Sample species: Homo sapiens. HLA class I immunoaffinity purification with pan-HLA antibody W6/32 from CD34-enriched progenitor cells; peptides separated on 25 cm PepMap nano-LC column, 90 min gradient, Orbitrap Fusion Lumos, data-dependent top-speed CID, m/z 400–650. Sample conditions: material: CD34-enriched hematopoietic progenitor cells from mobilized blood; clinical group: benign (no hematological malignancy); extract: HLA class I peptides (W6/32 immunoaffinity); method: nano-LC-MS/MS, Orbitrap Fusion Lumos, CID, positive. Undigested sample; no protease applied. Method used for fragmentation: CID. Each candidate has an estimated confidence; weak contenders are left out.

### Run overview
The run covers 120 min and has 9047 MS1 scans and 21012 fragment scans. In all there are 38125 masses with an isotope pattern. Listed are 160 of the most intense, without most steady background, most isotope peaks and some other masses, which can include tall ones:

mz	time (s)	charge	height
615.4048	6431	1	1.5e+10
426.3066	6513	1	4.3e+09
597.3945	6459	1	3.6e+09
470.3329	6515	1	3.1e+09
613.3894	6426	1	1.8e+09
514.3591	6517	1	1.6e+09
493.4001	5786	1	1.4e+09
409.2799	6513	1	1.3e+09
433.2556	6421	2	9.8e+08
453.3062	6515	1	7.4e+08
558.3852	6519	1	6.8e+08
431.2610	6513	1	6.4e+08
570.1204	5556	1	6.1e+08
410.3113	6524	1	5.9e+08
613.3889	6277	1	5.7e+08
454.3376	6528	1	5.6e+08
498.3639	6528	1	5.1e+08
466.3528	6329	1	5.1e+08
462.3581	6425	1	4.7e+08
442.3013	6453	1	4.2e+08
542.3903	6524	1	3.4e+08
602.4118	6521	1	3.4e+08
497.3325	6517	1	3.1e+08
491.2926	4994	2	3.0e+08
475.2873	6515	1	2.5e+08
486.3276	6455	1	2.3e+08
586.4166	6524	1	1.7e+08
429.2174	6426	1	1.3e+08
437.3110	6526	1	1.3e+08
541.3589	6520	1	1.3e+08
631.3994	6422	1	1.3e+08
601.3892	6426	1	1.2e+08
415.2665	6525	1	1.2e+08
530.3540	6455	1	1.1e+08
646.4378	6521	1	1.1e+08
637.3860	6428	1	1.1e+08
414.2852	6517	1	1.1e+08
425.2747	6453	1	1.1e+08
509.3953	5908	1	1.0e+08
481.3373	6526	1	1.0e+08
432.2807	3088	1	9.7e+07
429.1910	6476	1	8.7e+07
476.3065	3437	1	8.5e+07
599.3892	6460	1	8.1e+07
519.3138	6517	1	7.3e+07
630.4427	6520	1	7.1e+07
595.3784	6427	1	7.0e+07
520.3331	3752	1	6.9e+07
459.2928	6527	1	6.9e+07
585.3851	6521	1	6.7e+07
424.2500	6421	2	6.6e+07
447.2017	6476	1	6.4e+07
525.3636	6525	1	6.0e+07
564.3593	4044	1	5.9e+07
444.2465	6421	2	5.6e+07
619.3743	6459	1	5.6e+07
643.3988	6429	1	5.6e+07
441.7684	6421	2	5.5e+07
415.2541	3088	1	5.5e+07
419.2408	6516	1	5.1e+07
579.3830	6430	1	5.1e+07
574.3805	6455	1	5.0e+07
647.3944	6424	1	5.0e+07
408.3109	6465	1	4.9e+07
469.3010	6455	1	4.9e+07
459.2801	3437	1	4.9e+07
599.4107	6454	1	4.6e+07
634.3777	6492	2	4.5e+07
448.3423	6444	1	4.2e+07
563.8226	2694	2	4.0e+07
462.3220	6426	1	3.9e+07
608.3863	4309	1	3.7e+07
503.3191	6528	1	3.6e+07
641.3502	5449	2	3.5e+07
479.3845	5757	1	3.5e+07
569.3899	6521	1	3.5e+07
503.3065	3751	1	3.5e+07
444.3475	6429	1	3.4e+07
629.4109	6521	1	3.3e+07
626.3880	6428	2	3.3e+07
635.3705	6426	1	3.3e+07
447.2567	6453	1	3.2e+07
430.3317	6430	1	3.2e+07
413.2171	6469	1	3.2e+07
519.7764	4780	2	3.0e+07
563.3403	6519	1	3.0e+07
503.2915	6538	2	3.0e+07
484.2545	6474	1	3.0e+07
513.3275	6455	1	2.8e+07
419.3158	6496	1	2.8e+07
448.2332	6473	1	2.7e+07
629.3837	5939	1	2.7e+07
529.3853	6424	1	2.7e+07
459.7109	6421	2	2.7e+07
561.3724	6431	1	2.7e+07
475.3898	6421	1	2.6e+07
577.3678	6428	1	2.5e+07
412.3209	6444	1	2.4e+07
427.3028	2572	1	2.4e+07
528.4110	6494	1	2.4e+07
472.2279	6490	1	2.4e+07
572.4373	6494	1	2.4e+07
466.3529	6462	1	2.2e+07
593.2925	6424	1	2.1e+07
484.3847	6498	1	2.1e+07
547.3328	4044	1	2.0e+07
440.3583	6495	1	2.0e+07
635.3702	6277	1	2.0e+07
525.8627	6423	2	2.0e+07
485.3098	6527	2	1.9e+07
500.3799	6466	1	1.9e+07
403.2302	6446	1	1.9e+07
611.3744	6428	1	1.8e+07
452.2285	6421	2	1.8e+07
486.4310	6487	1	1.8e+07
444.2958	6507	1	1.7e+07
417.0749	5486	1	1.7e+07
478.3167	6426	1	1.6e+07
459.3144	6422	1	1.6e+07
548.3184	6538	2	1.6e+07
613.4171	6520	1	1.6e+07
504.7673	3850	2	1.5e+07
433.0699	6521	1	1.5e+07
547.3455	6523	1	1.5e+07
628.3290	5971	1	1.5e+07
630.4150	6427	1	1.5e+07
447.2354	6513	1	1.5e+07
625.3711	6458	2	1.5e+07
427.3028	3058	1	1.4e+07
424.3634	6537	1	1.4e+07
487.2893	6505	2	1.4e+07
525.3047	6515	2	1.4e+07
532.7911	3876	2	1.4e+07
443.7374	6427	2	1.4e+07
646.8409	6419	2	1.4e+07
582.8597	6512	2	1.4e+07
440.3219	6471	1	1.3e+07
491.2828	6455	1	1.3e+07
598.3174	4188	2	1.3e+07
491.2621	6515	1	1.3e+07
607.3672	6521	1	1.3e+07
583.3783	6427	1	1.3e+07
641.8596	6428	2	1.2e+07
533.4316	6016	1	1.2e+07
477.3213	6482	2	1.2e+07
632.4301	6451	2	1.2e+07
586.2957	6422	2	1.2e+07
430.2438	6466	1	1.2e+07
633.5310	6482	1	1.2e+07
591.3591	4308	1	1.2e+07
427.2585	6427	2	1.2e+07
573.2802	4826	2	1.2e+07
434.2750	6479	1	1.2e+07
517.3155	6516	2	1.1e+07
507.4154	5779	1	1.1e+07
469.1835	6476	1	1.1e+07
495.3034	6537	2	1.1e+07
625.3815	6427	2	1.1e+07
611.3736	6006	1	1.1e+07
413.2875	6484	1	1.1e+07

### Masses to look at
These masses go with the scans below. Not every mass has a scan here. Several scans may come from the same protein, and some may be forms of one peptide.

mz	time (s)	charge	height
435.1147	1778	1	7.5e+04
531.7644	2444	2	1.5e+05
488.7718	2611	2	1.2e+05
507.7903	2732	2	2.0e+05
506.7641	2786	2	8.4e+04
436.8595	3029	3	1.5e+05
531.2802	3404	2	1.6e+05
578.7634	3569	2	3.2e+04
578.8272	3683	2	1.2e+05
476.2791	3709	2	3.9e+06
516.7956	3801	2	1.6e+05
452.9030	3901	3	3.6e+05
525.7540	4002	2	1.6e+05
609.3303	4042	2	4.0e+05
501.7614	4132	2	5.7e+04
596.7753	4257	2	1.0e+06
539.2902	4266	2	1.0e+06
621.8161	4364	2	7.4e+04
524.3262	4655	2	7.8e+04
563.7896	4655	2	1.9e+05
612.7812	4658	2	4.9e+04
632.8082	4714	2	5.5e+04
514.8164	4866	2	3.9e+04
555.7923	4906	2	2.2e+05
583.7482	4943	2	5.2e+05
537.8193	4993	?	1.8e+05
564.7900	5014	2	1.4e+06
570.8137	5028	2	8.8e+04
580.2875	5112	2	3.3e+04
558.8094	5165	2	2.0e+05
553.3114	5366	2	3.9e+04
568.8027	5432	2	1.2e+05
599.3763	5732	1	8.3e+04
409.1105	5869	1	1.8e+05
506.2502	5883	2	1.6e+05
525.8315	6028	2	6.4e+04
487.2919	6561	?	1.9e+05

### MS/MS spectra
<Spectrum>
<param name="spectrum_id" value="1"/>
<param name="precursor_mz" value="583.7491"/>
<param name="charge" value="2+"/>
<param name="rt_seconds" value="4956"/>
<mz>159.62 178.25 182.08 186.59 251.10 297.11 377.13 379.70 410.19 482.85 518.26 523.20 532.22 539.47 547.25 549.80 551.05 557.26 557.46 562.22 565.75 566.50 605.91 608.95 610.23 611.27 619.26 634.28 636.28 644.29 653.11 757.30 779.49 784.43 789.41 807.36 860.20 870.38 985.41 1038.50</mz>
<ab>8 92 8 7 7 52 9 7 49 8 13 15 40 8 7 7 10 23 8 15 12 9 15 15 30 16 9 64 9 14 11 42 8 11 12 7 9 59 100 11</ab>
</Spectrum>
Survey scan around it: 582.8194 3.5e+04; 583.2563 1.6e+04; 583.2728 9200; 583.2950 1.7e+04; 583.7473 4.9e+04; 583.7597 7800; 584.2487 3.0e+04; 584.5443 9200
Peak assignments:
mz,ion
182.08,y1
251.10,int. YS
297.11,y2
410.19,y3
523.20,b4
557.26,y4
610.23,b5
644.29,y5
757.30,b6
807.36,y6
870.38,b7
985.41,b8
Peptide: ETEYSFLDY
Confidence in the match: 0.99
Source protein: Copine-1 (CPNE1, Q99829)

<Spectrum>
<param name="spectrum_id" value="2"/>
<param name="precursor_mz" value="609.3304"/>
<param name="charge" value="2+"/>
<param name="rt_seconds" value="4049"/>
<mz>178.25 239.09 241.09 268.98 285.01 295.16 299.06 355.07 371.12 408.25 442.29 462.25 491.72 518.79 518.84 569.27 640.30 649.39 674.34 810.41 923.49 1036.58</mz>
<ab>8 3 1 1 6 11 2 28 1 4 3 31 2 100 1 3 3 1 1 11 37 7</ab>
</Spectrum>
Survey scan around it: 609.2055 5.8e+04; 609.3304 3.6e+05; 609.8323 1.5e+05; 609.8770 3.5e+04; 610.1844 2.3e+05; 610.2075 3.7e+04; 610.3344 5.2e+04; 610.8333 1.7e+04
Peak assignments:
mz,ion
295.16,y2
408.25,y3
462.25,b9 2+
518.79,b10 2+
569.27,b5
640.30,b6
649.39,y6
810.41,b8
923.49,b9
1036.58,b10
Peptide: RADPEAGLLLY
Confidence in the match: 0.99
Source protein: DNA replication ATP-dependent helicase/nuclease DNA2 (DNA2, P51530)

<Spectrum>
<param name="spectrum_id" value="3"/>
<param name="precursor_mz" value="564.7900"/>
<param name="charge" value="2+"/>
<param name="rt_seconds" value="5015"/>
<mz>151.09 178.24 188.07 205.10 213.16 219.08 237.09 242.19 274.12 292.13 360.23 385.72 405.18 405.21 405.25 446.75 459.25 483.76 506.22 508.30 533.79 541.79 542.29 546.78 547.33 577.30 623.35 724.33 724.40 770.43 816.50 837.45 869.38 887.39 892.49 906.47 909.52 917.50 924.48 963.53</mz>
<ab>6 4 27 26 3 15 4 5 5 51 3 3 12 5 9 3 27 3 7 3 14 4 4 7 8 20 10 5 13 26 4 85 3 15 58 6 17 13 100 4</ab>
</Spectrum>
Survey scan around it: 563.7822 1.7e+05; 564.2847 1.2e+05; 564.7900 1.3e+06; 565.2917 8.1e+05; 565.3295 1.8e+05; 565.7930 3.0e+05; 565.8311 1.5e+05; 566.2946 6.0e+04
Peak assignments:
mz,ion
205.10,y1
242.19,b2
274.12,y2-H2O
292.13,y2
405.21,y3
405.25,b3
577.30,b5
724.33,y6
837.45,b7
869.38,y7-H2O
887.39,y7
906.47,b8-H2O
924.48,b8
Peptide: KLYGDFLSW
Confidence in the match: 0.99
Source protein: Trafficking protein particle complex subunit 9 (TRAPPC9, Q96Q05)

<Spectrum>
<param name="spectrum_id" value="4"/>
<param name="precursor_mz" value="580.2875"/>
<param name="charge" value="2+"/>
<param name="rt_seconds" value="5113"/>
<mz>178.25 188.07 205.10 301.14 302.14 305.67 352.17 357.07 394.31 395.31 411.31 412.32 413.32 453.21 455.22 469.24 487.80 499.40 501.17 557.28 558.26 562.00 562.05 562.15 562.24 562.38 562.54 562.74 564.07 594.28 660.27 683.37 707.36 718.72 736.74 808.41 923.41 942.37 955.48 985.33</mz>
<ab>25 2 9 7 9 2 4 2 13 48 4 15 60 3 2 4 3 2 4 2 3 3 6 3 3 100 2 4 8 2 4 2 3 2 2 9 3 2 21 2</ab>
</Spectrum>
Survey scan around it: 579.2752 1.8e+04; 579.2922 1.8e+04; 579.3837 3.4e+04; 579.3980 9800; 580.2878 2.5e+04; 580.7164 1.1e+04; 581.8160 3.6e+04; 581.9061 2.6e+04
Peak assignments:
mz,ion
205.10,y1
352.17,y2
453.21,y3
469.24,b8-H2O 2+
594.28,b5
707.36,b6
808.41,b7
955.48,b8
Peptide: HAWAQLTFW
Confidence in the match: 0.90
Source protein: Transmembrane protein 205 (TMEM205, Q6UW68)

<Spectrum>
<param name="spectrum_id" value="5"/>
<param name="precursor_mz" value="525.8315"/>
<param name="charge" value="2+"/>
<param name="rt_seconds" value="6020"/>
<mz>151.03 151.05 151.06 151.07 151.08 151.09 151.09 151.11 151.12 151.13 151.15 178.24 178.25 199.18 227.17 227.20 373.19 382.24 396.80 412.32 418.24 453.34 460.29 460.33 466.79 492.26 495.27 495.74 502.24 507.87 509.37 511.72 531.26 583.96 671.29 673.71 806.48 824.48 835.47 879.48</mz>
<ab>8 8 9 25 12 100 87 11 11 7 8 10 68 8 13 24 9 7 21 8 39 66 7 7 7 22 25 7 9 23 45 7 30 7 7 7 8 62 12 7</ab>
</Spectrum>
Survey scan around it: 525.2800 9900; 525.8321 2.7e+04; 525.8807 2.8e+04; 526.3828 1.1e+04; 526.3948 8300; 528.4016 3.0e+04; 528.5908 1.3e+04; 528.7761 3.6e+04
Peak assignments:
mz,ion
199.18,a2
227.17,b2
382.24,y3
460.29,b8 2+
806.48,b7
824.48,y7
Peptide: LLSEILHLL
Confidence in the match: 0.55
Competing matches: IIILESHII (confidence 0.10)
Another sequence also explains some of the peaks.
Source protein: Eukaryotic translation initiation factor 4 gamma 3 (EIF4G3, O43432), if the peptide is right

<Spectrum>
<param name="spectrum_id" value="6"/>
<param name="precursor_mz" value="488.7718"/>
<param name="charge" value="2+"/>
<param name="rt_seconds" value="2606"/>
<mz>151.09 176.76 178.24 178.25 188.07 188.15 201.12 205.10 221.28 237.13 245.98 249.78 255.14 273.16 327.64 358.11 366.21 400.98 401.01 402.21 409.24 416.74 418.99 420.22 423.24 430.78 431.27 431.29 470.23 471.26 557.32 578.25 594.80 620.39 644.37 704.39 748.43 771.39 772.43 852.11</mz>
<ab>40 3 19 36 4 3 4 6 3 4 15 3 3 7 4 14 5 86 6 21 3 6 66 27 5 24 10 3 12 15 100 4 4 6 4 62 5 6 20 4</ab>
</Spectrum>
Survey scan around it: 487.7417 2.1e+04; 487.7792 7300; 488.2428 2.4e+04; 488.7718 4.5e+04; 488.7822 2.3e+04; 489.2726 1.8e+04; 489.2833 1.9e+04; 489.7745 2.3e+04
Peak assignments:
mz,ion
205.10,y1
255.14,b3-H2O
273.16,b3
402.21,b4-H2O
416.74,y6 2+
420.22,b4
557.32,y4
704.39,y5
Peptide: GSKFPVRW
Confidence in the match: 0.99
Source protein: Tyrosine-protein kinase BTK (BTK, Q06187)

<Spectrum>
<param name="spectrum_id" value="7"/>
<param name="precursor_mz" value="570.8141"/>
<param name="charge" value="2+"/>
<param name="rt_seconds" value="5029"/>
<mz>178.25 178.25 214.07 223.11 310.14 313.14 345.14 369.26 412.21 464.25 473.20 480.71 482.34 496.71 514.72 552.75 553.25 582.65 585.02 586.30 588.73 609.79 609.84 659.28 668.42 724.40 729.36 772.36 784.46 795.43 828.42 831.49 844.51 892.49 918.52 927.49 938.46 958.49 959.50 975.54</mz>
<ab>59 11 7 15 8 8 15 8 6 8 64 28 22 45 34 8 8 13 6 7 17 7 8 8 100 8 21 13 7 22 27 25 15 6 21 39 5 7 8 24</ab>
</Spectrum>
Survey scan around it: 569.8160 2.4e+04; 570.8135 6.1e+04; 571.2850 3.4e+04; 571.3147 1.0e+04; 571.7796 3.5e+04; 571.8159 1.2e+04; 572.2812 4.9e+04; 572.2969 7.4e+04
Peak assignments:
mz,ion
223.11,y2
310.14,y3
369.26,b3
772.36,y6
831.49,b6
918.52,b7
975.54,b8
Peptide: VLRWYLSGF
Confidence in the match: 0.70
Competing matches: VLRWLYSGF (confidence 0.10)
Two adjacent residues could be the other way round.
Source protein: Oxysterol-binding protein-related protein 5 (OSBPL5, Q9H0X9), if the peptide is right

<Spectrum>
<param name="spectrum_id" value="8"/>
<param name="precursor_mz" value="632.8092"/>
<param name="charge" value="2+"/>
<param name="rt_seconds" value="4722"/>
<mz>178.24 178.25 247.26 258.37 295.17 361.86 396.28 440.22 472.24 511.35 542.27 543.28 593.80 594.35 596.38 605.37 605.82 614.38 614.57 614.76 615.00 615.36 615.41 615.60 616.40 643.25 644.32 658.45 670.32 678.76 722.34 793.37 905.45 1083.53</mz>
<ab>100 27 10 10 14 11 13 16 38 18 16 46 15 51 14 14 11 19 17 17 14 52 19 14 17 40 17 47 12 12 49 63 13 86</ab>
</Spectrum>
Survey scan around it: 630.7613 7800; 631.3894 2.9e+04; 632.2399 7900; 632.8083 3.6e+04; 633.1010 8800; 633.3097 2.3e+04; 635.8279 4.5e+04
Peak assignments:
mz,ion
295.17,y2
440.22,y3-H2O
472.24,b5
543.28,b6
644.32,b7
722.34,y5
793.37,y6
1083.53,b10
Peptide: VSDAVATYYLY
Confidence in the match: 0.99
Source protein: DNA polymerase epsilon catalytic subunit A (POLE, Q07864)

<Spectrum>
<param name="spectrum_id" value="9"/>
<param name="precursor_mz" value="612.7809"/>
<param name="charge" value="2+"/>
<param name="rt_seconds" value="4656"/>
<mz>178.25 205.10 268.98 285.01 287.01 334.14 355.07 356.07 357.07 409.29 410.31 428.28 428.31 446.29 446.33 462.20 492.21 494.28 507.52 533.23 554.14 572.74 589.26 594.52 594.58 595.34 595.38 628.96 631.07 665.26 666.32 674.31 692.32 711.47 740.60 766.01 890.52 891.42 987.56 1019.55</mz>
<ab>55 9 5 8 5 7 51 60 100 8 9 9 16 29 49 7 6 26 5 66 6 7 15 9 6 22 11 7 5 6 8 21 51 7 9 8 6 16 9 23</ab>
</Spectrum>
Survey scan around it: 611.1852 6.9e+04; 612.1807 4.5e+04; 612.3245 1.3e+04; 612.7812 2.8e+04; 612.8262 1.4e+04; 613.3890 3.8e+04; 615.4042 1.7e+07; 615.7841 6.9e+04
Peak assignments:
mz,ion
205.10,y1
334.14,y2
462.20,y3
492.21,b4
533.23,y4
674.31,b6-H2O
692.32,b6
891.42,b8
Peptide: NTFETVAQEW
Confidence in the match: 0.99
Source protein: Probable helicase senataxin (SETX, Q7Z333)

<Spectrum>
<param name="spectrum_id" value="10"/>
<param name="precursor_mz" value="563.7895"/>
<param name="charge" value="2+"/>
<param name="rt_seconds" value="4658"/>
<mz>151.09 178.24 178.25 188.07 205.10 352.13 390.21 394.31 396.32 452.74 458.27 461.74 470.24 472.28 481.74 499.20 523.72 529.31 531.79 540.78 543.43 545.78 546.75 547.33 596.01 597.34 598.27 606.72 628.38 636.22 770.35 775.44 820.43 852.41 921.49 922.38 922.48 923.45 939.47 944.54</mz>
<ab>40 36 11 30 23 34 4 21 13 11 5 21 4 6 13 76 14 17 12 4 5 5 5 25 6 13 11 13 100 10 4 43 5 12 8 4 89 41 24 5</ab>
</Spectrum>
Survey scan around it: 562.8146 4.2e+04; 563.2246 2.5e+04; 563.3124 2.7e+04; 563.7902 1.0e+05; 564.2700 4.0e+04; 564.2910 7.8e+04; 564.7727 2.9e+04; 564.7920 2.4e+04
Peak assignments:
mz,ion
205.10,y1
352.13,y2
452.74,b8-H2O 2+
458.27,b4
461.74,b8 2+
499.20,y3
529.31,b5
531.79,precursor-CH4SO 2+
598.27,y4
628.38,b6
770.35,y6
775.44,b7
922.48,b8
Peptide: RSLTAVFM(ox)W
Confidence in the match: 0.99
Source protein: Equilibrative nucleoside transporter 1 (SLC29A1, Q99808)

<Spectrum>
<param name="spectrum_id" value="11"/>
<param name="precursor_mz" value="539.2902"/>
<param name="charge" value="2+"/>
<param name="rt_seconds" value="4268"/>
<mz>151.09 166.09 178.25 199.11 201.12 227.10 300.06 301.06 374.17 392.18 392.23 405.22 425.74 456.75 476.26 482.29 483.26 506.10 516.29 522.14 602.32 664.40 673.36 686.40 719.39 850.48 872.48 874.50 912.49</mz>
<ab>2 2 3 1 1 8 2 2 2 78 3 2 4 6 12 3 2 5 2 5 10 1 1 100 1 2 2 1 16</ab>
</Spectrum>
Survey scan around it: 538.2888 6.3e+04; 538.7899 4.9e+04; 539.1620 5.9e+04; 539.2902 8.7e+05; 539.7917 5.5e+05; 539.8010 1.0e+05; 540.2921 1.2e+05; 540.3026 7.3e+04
Peak assignments:
mz,ion
166.09,y1
199.11,int. PE-CO
227.10,int. PE
374.17,y3-H2O
392.18,y3
392.23,b7 2+
405.22,b3
456.75,b8 2+
476.26,b4
602.32,y5
673.36,y6
686.40,b6
912.49,b8
Peptide: RTFAPLPEF
Confidence in the match: 0.99
Source protein: E3 ubiquitin-protein ligase TRIM33 (TRIM33, Q9UPN9)

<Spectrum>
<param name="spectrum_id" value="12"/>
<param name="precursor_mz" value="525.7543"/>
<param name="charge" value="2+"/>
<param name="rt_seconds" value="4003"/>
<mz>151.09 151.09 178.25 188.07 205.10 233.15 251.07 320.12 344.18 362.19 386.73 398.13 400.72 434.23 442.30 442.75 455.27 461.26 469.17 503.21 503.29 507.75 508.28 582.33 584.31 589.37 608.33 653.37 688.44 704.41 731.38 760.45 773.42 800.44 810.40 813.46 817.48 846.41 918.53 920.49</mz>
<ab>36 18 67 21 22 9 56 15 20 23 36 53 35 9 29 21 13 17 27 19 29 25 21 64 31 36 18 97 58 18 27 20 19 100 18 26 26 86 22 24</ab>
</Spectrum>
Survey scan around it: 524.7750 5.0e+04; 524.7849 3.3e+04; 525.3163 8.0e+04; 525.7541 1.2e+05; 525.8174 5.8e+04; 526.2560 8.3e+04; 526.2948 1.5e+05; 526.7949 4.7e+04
Peak assignments:
mz,ion
205.10,y1
320.12,y2
455.27,b5
584.31,b6
731.38,b7
846.41,b8
Peptide: GARGIEFDW
Confidence in the match: 0.90
Source protein: BOS complex subunit TMEM147 (TMEM147, Q9BVK8)

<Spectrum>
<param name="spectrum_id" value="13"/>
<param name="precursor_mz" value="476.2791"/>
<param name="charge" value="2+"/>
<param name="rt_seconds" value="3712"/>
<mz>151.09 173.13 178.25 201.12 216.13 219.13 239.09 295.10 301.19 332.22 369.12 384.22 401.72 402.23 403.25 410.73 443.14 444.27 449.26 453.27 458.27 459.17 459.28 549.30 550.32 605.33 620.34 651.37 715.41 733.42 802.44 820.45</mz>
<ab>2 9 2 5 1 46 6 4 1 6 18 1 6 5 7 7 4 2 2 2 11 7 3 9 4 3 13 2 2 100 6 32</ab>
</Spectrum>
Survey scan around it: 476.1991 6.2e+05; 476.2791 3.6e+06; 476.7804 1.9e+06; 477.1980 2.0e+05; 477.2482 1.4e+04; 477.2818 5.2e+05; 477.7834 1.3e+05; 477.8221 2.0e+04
Peak assignments:
mz,ion
201.12,y2-H2O
219.13,y2
301.19,b3
332.22,y3
384.22,b4-H2O
401.72,b8-H2O 2+
402.23,b4
403.25,y4
410.73,b8 2+
549.30,b5
550.32,y5
620.34,b6
651.37,y6
715.41,b7-H2O
733.42,b7
802.44,b8-H2O
820.45,b8
Peptide: KTATFAISI
Confidence in the match: 0.99
Source protein: Eukaryotic initiation factor 4A-I (EIF4A1, P60842) (or a close relative)

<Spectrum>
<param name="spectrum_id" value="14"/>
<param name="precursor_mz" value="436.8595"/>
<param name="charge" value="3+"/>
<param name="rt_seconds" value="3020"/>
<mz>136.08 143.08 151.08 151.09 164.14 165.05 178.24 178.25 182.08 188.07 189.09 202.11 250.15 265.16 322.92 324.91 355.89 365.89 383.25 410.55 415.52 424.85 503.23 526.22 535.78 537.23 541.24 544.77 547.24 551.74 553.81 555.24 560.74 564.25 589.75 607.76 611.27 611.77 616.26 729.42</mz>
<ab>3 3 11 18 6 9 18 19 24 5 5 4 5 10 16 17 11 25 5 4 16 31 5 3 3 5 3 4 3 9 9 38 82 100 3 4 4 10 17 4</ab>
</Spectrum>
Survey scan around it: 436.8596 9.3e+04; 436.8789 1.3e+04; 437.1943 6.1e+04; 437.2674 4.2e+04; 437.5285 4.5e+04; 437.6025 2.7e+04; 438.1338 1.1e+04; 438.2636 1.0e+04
Peak assignments:
mz,ion
136.08,Imm-Y
182.08,y1
189.09,b2
503.23,y7 2+
551.74,y8-H2O 2+
555.24,b9-H2O 2+
560.74,y8 2+
564.25,b9 2+
611.27,y9 2+
Peptide: STDGKHWWEY
Confidence in the match: 0.90
Source protein: Cyclin-T1 (CCNT1, O60563) (or a close relative)

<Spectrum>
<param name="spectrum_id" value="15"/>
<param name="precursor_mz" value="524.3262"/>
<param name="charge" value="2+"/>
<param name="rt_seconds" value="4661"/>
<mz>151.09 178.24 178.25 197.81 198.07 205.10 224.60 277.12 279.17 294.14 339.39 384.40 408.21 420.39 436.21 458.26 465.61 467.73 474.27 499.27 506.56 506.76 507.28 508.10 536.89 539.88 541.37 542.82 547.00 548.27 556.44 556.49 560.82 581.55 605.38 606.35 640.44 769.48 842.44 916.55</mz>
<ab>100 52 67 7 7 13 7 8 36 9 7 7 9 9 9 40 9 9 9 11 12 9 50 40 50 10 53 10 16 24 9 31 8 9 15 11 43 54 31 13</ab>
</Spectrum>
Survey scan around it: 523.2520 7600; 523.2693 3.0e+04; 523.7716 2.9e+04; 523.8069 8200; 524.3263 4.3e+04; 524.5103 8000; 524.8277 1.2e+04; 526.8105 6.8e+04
Peak assignments:
mz,ion
279.17,y2
408.21,y3
507.28,y4
541.37,b5
606.35,y5
640.44,b6
769.48,b7
916.55,b8
Peptide: ISKIVVEFL
Confidence in the match: 0.99
Source protein: DNA (cytosine-5)-methyltransferase 1 (DNMT1, P26358)

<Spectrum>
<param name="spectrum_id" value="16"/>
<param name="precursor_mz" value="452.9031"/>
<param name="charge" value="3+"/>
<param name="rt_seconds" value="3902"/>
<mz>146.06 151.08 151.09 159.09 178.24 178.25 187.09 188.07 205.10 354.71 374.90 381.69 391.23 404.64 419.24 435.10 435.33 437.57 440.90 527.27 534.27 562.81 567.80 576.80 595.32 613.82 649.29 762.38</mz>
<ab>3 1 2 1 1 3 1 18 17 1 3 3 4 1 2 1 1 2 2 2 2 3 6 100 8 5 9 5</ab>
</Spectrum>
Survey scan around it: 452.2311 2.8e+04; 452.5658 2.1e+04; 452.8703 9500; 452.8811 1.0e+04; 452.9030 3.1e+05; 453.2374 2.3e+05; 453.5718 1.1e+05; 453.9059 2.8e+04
Peak assignments:
mz,ion
159.09,Imm-W
187.09,y1-H2O
205.10,y1
354.71,y5 2+
381.69,b6 2+
391.23,int. KYV
419.24,b3
527.27,b8 2+
534.27,b4
567.80,b9-H2O 2+
576.80,b9 2+
595.32,y4
649.29,b5
762.38,b6
Peptide: RVYDDLKYVW
Confidence in the match: 0.99
Source protein: N-acylglucosamine 2-epimerase (RENBP, P51606)

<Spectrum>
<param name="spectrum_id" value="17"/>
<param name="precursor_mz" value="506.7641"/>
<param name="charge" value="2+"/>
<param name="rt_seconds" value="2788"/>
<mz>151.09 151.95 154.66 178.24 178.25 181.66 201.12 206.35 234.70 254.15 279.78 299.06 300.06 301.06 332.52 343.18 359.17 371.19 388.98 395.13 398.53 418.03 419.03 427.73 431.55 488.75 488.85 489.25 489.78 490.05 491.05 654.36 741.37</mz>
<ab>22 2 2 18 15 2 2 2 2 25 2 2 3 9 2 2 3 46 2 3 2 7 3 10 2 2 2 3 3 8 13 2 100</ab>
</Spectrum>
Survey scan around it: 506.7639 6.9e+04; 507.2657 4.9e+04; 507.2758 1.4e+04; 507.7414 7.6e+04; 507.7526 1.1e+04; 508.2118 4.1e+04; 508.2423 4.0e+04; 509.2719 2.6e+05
Peak assignments: nothing assigned
Peptide: unknown

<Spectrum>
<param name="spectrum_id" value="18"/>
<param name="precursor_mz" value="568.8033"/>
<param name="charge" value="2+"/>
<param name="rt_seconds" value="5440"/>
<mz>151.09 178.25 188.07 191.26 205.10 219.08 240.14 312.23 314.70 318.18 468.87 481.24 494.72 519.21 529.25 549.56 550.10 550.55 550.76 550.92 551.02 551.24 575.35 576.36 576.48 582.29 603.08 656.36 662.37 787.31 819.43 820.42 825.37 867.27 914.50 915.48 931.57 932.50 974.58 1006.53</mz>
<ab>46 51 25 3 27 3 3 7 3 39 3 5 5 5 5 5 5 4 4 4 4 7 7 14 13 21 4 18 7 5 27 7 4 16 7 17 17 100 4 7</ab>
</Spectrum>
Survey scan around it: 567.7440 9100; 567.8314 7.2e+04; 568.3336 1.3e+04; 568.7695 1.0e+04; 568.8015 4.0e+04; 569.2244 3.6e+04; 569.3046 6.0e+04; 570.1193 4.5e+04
Peak assignments:
mz,ion
205.10,y1
312.23,b3
318.18,y2
481.24,y3
582.29,y4
656.36,b6
819.43,b7
825.37,y6
914.50,b8-H2O
915.48,b8-NH3
932.50,b8
Peptide: VVLDQTYLW
Confidence in the match: 0.99
Source protein: Translation initiation factor eIF2B subunit epsilon (EIF2B5, Q13144)

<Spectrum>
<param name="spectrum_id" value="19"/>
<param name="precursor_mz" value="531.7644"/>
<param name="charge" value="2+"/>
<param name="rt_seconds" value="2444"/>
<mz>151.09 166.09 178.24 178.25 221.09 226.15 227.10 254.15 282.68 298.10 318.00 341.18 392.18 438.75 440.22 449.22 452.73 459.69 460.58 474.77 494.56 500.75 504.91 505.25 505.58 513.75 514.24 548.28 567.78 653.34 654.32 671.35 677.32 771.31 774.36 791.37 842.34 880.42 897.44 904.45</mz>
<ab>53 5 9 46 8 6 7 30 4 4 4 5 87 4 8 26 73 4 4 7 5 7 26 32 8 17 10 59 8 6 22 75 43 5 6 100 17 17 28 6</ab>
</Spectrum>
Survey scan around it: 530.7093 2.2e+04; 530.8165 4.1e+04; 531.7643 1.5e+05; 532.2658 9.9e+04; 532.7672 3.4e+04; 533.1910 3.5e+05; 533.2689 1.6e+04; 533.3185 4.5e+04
Peak assignments:
mz,ion
166.09,y1
227.10,int. PE
254.15,b3-H2O
392.18,y3
440.22,b8-H2O 2+
449.22,b8 2+
452.73,y7 2+
548.28,y4
653.34,b6-H2O
654.32,b6-NH3
671.35,b6
677.32,y5
791.37,y6
880.42,b8-NH3
897.44,b8
904.45,y7
Peptide: GTINERPEF
Confidence in the match: 0.99
Source protein: PAN2-PAN3 deadenylation complex subunit PAN3 (PAN3, Q58A45)

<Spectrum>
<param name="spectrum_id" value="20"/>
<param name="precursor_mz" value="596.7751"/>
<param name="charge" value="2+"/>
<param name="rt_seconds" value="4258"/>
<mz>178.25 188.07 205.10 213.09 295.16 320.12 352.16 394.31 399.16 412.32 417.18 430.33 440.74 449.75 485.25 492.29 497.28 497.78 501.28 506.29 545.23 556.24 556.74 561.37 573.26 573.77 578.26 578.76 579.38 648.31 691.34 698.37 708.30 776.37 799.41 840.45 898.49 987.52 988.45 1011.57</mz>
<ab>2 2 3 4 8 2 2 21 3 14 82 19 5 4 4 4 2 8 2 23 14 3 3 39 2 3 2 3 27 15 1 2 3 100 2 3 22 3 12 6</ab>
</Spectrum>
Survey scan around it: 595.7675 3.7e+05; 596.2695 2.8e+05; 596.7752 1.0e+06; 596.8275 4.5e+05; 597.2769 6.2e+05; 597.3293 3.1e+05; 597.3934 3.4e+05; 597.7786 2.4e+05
Peak assignments:
mz,ion
205.10,y1
213.09,int. PD
320.12,y2
399.16,y3-H2O
417.18,y3
485.25,b4
545.23,y4
648.31,b5
708.30,y5
776.37,b6
988.45,b8
Peptide: HSFLYQPDW
Confidence in the match: 0.99
Source protein: Squalene synthase (FDFT1, P37268)

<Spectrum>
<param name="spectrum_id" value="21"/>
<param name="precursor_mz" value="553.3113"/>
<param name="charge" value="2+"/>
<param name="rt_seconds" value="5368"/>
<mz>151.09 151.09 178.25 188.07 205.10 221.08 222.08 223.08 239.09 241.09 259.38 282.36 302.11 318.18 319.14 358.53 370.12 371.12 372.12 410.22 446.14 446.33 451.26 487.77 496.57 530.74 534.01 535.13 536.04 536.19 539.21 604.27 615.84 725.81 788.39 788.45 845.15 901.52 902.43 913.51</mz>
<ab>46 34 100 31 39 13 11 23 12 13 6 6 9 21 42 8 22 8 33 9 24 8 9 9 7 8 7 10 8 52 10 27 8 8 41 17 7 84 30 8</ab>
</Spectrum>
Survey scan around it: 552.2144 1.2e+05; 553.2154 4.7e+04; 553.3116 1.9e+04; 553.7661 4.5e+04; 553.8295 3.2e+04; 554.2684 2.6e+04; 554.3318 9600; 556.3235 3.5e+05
Peak assignments:
mz,ion
205.10,y1
318.18,b3
451.26,b8 2+
487.77,y8-H2O 2+
901.52,b8
Peptide: LGFSRQVLW
Confidence in the match: 0.90
Source protein: CCN family member 4 (CCN4, O95388)

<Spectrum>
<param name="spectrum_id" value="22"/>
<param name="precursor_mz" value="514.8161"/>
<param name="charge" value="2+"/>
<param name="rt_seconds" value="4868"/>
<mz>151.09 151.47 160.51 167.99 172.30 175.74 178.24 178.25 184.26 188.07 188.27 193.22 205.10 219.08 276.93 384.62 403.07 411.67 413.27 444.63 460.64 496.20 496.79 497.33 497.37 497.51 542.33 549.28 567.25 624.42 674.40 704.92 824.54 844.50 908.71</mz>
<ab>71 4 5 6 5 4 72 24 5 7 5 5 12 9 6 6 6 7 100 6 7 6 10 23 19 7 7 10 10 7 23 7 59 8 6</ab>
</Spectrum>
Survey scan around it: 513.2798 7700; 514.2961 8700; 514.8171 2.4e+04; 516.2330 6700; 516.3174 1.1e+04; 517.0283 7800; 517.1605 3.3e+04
Peak assignments:
mz,ion
205.10,y1
624.42,b6
674.40,y5
824.54,b8
844.50,y7
Peptide: ALAVLRSLW
Confidence in the match: 0.99
Source protein: Glycerol-3-phosphate acyltransferase 2, mitochondrial (GPAT2, Q6NUI2)

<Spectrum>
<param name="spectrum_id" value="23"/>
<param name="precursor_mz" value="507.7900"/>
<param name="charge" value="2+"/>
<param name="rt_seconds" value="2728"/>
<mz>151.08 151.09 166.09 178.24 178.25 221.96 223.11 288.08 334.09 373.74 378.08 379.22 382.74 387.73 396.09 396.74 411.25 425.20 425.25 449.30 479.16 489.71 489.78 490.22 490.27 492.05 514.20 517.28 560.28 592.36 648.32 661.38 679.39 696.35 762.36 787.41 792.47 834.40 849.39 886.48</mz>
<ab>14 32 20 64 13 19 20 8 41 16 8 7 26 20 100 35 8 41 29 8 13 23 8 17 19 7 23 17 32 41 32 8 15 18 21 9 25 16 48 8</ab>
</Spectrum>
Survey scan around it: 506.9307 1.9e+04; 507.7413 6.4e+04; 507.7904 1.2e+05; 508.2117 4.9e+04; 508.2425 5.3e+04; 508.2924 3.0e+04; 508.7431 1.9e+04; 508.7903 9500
Peak assignments:
mz,ion
166.09,y1
223.11,y2
387.73,b7-H2O 2+
396.74,b7 2+
425.25,b8 2+
560.28,y5
592.36,b5
661.38,b6-H2O
679.39,b6
787.41,y7
792.47,b7
886.48,y8
Peptide: KVNIHSIGF
Confidence in the match: 0.99
Source protein: Galectin-8 (LGALS8, O00214)
Probable second peptide in the scan: KAMGIM(ox)NSF (2+), giving y4 514.20, b6 648.32, b7 762.36, b8 849.39

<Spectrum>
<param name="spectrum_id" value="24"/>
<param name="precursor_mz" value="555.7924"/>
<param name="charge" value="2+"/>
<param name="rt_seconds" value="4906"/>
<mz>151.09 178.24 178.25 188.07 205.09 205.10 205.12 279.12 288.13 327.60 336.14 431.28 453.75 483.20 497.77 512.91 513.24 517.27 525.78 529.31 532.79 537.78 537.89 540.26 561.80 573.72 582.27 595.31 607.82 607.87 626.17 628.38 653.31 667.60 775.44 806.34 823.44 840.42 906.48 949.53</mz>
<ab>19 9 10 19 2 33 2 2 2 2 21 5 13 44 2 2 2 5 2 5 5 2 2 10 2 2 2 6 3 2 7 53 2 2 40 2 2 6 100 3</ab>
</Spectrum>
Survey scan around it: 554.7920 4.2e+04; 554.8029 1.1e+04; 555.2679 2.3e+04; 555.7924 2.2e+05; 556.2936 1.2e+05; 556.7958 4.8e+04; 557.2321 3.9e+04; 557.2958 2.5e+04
Relative to scan 10, the neutral mass is about 15.99 Da lighter. Shared peaks include that scan's b5, b6, b7 and y1. Moved by the same mass, divided by the ion's charge: that scan's b8 to 906.48, b8 2+ to 453.75, y2 to 336.14, y3 to 483.20, y4 to 582.27.
Peak assignments:
mz,ion
205.10,y1
279.12,int. FM
336.14,y2
453.75,b8 2+
483.20,y3
529.31,b5
582.27,y4
628.38,b6
653.31,y5
775.44,b7
906.48,b8
Peptide: RSLTAVFMW
Confidence in the match: 0.99
Source protein: Equilibrative nucleoside transporter 1 (SLC29A1, Q99808)

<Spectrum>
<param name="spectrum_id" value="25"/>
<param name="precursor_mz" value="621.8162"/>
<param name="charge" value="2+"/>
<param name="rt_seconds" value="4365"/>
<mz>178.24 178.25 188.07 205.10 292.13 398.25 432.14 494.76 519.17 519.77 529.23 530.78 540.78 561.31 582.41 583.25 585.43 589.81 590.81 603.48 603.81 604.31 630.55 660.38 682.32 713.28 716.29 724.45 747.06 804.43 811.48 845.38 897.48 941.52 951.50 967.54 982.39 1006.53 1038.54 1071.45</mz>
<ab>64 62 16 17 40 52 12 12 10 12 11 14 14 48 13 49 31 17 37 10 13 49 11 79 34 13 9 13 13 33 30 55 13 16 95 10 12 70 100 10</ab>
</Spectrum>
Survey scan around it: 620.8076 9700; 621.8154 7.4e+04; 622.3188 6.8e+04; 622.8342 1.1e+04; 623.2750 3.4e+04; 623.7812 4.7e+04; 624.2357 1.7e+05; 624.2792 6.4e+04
Peak assignments:
mz,ion
205.10,y1
292.13,y2
398.25,b4
519.77,b10 2+
561.31,b5
583.25,y5
660.38,b6
682.32,y6
804.43,b8
845.38,y7
951.50,b9
1038.54,b10
Peptide: RAAVYVGSFSW
Confidence in the match: 0.99
Source protein: Cleavage and polyadenylation specificity factor subunit 7 (CPSF7, Q8N684)

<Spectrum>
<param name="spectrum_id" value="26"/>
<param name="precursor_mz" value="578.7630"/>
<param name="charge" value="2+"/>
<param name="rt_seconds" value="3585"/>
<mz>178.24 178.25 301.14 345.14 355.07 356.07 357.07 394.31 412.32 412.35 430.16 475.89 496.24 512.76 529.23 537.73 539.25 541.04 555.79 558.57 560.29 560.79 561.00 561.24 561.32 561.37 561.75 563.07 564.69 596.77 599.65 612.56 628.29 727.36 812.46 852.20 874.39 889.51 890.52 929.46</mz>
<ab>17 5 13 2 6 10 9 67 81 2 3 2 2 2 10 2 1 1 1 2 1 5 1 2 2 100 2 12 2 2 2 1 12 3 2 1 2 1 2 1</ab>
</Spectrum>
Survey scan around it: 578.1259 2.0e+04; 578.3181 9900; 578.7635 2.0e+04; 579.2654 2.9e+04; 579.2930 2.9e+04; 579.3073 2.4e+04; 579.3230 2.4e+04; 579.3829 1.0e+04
Peak assignments:
mz,ion
430.16,y3
529.23,y4
628.29,b6
727.36,b7
874.39,b8
Peptide: NTDPSIVM(ox)TY
Confidence in the match: 0.90
Source protein: Anaphase-promoting complex subunit 1 (ANAPC1, Q9H1A4)

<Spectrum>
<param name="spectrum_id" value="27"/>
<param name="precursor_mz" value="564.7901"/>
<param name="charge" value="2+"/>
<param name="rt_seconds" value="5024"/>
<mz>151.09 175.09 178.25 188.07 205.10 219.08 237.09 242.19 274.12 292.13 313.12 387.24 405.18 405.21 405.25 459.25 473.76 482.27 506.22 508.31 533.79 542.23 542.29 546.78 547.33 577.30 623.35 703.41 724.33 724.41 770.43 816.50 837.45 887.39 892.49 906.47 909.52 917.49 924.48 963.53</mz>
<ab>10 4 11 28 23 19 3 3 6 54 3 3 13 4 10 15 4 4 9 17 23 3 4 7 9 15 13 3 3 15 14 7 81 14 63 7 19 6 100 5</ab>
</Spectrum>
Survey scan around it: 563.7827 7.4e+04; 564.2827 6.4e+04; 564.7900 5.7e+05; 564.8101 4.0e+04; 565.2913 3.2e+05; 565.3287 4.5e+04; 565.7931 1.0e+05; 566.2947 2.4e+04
Same precursor as scan 3 and at about the same time. Shared peaks include that scan's b5, b7, b8, y1, y2, y3, y6 and y7.
Peak assignments:
mz,ion
205.10,y1
242.19,b2
274.12,y2-H2O
292.13,y2
387.24,b3-H2O
405.21,y3
405.25,b3
577.30,b5
724.33,y6
837.45,b7
887.39,y7
906.47,b8-H2O
924.48,b8
Peptide: KLYGDFLSW
Confidence in the match: 0.99
Source protein: Trafficking protein particle complex subunit 9 (TRAPPC9, Q96Q05)

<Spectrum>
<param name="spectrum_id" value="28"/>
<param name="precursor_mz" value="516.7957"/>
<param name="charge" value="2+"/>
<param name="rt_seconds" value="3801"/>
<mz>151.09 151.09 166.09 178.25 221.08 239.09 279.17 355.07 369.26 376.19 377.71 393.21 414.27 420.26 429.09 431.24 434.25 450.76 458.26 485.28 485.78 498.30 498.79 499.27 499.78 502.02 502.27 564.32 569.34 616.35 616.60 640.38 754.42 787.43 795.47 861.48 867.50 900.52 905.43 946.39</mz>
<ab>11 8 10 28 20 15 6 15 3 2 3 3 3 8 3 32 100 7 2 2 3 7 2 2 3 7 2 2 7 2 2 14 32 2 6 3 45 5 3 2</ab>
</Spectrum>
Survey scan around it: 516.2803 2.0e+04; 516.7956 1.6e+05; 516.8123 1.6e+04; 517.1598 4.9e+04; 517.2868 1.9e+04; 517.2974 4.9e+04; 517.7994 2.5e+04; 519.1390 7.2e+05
Peak assignments:
mz,ion
166.09,y1
279.17,y2
369.26,b3
376.19,y3-NH3
377.71,b7 2+
393.21,y3
434.25,b8 2+
498.30,b4
569.34,b5
640.38,b6
754.42,b7
867.50,b8
Peptide: RVLEAANLF
Confidence in the match: 0.99
Source protein: Kelch-like protein 6 (KLHL6, Q8WZ60)

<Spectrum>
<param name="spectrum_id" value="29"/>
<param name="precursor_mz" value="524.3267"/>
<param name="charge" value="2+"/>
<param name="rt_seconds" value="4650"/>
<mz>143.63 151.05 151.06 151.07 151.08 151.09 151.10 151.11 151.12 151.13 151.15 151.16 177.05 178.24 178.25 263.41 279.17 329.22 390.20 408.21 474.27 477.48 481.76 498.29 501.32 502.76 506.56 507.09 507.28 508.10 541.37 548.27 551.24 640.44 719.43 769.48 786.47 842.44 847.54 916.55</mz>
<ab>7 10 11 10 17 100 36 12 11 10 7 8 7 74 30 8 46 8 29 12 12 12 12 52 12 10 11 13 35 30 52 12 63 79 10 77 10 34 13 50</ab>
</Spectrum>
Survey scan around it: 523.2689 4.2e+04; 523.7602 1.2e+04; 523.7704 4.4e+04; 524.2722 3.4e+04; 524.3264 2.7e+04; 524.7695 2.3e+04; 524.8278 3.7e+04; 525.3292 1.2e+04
Same precursor as scan 15 and at about the same time. The peaks in common include scan 15's b5, b6, b7, b8, y2, y3 and y4.
Peak assignments:
mz,ion
279.17,y2
329.22,b3
390.20,y3-H2O
408.21,y3
507.28,y4
541.37,b5
640.44,b6
719.43,y6
769.48,b7
847.54,y7
916.55,b8
Peptide: ISKIVVEFL
Confidence in the match: 0.99
Source protein: DNA (cytosine-5)-methyltransferase 1 (DNMT1, P26358)

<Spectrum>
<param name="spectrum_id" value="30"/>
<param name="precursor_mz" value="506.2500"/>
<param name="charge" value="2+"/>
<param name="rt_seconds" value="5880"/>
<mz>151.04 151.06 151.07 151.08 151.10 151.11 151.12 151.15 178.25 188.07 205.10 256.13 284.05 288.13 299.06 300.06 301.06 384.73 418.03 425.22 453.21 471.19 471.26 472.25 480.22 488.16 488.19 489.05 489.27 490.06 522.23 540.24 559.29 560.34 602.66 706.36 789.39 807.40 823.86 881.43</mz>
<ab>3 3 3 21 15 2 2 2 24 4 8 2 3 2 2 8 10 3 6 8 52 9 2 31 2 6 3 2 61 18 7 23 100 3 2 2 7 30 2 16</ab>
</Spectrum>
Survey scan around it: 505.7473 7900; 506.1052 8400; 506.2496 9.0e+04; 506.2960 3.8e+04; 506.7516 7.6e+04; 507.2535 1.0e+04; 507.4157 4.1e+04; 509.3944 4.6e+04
Peak assignments:
mz,ion
205.10,y1
288.13,b3-H2O
425.22,a4
453.21,b4
472.25,y4
522.23,b5-H2O
540.24,b5
559.29,y5
706.36,y6
789.39,b8-H2O
807.40,b8
Peptide: ASFFSPGIW
Confidence in the match: 0.99
Source protein: V-type proton ATPase subunit S1 (ATP6AP1, Q15904)

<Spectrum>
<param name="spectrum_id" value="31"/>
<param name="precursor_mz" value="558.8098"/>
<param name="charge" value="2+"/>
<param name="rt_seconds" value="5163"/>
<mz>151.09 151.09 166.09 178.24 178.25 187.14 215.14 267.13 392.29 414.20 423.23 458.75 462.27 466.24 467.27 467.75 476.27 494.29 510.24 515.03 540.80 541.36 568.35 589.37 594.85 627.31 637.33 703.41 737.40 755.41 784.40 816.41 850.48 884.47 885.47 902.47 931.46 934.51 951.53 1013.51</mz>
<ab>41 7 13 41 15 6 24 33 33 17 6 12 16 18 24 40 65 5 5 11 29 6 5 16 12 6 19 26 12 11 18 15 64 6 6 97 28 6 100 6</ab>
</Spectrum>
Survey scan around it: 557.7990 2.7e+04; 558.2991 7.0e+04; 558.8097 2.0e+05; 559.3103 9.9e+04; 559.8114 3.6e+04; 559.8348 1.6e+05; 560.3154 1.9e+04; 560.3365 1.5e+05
Peak assignments:
mz,ion
166.09,y1
187.14,a2
215.14,b2
267.13,y2
414.20,y3
467.27,b8-H2O 2+
467.75,b8-NH3 2+
476.27,b8 2+
510.24,y4-H2O
589.37,b5
627.31,y5
703.41,b6
737.40,y6-H2O
755.41,y6
850.48,b7
884.47,y7-H2O
885.47,y7-H2O isotope
902.47,y7
934.51,b8-NH3
951.53,b8
Peptide: LTFKVNFTF
Confidence in the match: 0.99
Source protein: Helicase MOV-10 (MOV10, Q9HCE1)
Probable second peptide in the scan: IAFFDVRTF (2+), giving y3 423.23, y5 637.33, y6 784.40, y7 931.46

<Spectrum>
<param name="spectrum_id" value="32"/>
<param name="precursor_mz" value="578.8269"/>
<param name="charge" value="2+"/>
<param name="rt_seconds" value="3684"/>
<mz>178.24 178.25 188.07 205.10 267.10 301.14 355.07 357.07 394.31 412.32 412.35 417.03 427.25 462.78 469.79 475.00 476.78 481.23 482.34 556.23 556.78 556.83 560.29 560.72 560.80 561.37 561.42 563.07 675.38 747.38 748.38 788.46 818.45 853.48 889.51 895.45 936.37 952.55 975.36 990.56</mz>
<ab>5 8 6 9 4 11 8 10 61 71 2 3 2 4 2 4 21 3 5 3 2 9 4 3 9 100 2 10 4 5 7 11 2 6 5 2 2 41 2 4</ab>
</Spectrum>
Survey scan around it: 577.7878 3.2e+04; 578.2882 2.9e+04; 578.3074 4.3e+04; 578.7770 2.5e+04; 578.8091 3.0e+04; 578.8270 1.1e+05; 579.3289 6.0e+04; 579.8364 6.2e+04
Peak assignments:
mz,ion
205.10,y1
427.25,b7 2+
476.78,b8 2+
482.34,b4
853.48,b7
952.55,b8
Peptide: RILVDQQVW
Confidence in the match: 0.90
Source protein: FAST kinase domain-containing protein 2, mitochondrial (FASTKD2, Q9NYY8)

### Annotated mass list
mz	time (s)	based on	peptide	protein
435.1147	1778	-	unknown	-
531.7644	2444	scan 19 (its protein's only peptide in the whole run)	GTINERPEF	PAN3 (rests on one peptide)
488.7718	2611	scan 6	GSKFPVRW	BTK
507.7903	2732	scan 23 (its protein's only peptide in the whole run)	KVNIHSIGF	LGALS8 (rests on one peptide)
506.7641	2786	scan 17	unknown	-
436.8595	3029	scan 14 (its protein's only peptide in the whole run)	STDGKHWWEY	CCNT1 (or a close relative) (rests on one peptide)
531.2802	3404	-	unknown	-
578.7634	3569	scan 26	NTDPSIVM(ox)TY	ANAPC1
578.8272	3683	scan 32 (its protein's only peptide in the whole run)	RILVDQQVW	FASTKD2 (rests on one peptide)
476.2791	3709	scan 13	KTATFAISI	EIF4A1 (or a close relative)
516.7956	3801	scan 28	RVLEAANLF	KLHL6
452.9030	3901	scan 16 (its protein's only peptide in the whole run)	RVYDDLKYVW	RENBP (rests on one peptide)
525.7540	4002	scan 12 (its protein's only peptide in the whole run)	GARGIEFDW	TMEM147 (rests on one peptide)
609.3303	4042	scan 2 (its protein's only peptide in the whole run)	RADPEAGLLLY	DNA2 (rests on one peptide)
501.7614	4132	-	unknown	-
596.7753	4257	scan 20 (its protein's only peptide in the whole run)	HSFLYQPDW	FDFT1 (rests on one peptide)
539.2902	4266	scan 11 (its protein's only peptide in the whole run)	RTFAPLPEF	TRIM33 (rests on one peptide)
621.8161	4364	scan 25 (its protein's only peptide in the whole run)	RAAVYVGSFSW	CPSF7 (rests on one peptide)
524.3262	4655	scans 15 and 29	ISKIVVEFL	DNMT1
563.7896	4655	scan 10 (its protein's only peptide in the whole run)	RSLTAVFM(ox)W	SLC29A1 (rests on one peptide)
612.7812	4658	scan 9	NTFETVAQEW	SETX
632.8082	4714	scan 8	VSDAVATYYLY	POLE
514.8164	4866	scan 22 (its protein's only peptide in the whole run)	ALAVLRSLW	GPAT2 (rests on one peptide)
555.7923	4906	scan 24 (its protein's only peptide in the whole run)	RSLTAVFMW	SLC29A1 (rests on one peptide)
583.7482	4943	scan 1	ETEYSFLDY	CPNE1
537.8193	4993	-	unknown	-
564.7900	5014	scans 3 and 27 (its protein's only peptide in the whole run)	KLYGDFLSW	TRAPPC9 (rests on one peptide)
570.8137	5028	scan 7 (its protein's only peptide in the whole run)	VLRWYLSGF (uncertain)	OSBPL5, if the peptide is right (rests on one peptide)
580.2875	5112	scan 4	HAWAQLTFW	TMEM205
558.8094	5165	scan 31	LTFKVNFTF	MOV10
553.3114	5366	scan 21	LGFSRQVLW	CCN4
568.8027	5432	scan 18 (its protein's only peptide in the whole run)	VVLDQTYLW	EIF2B5 (rests on one peptide)
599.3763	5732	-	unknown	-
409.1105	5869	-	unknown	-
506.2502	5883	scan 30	ASFFSPGIW	ATP6AP1
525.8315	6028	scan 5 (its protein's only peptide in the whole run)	LLSEILHLL (uncertain)	EIF4G3, if the peptide is right (rests on one peptide)
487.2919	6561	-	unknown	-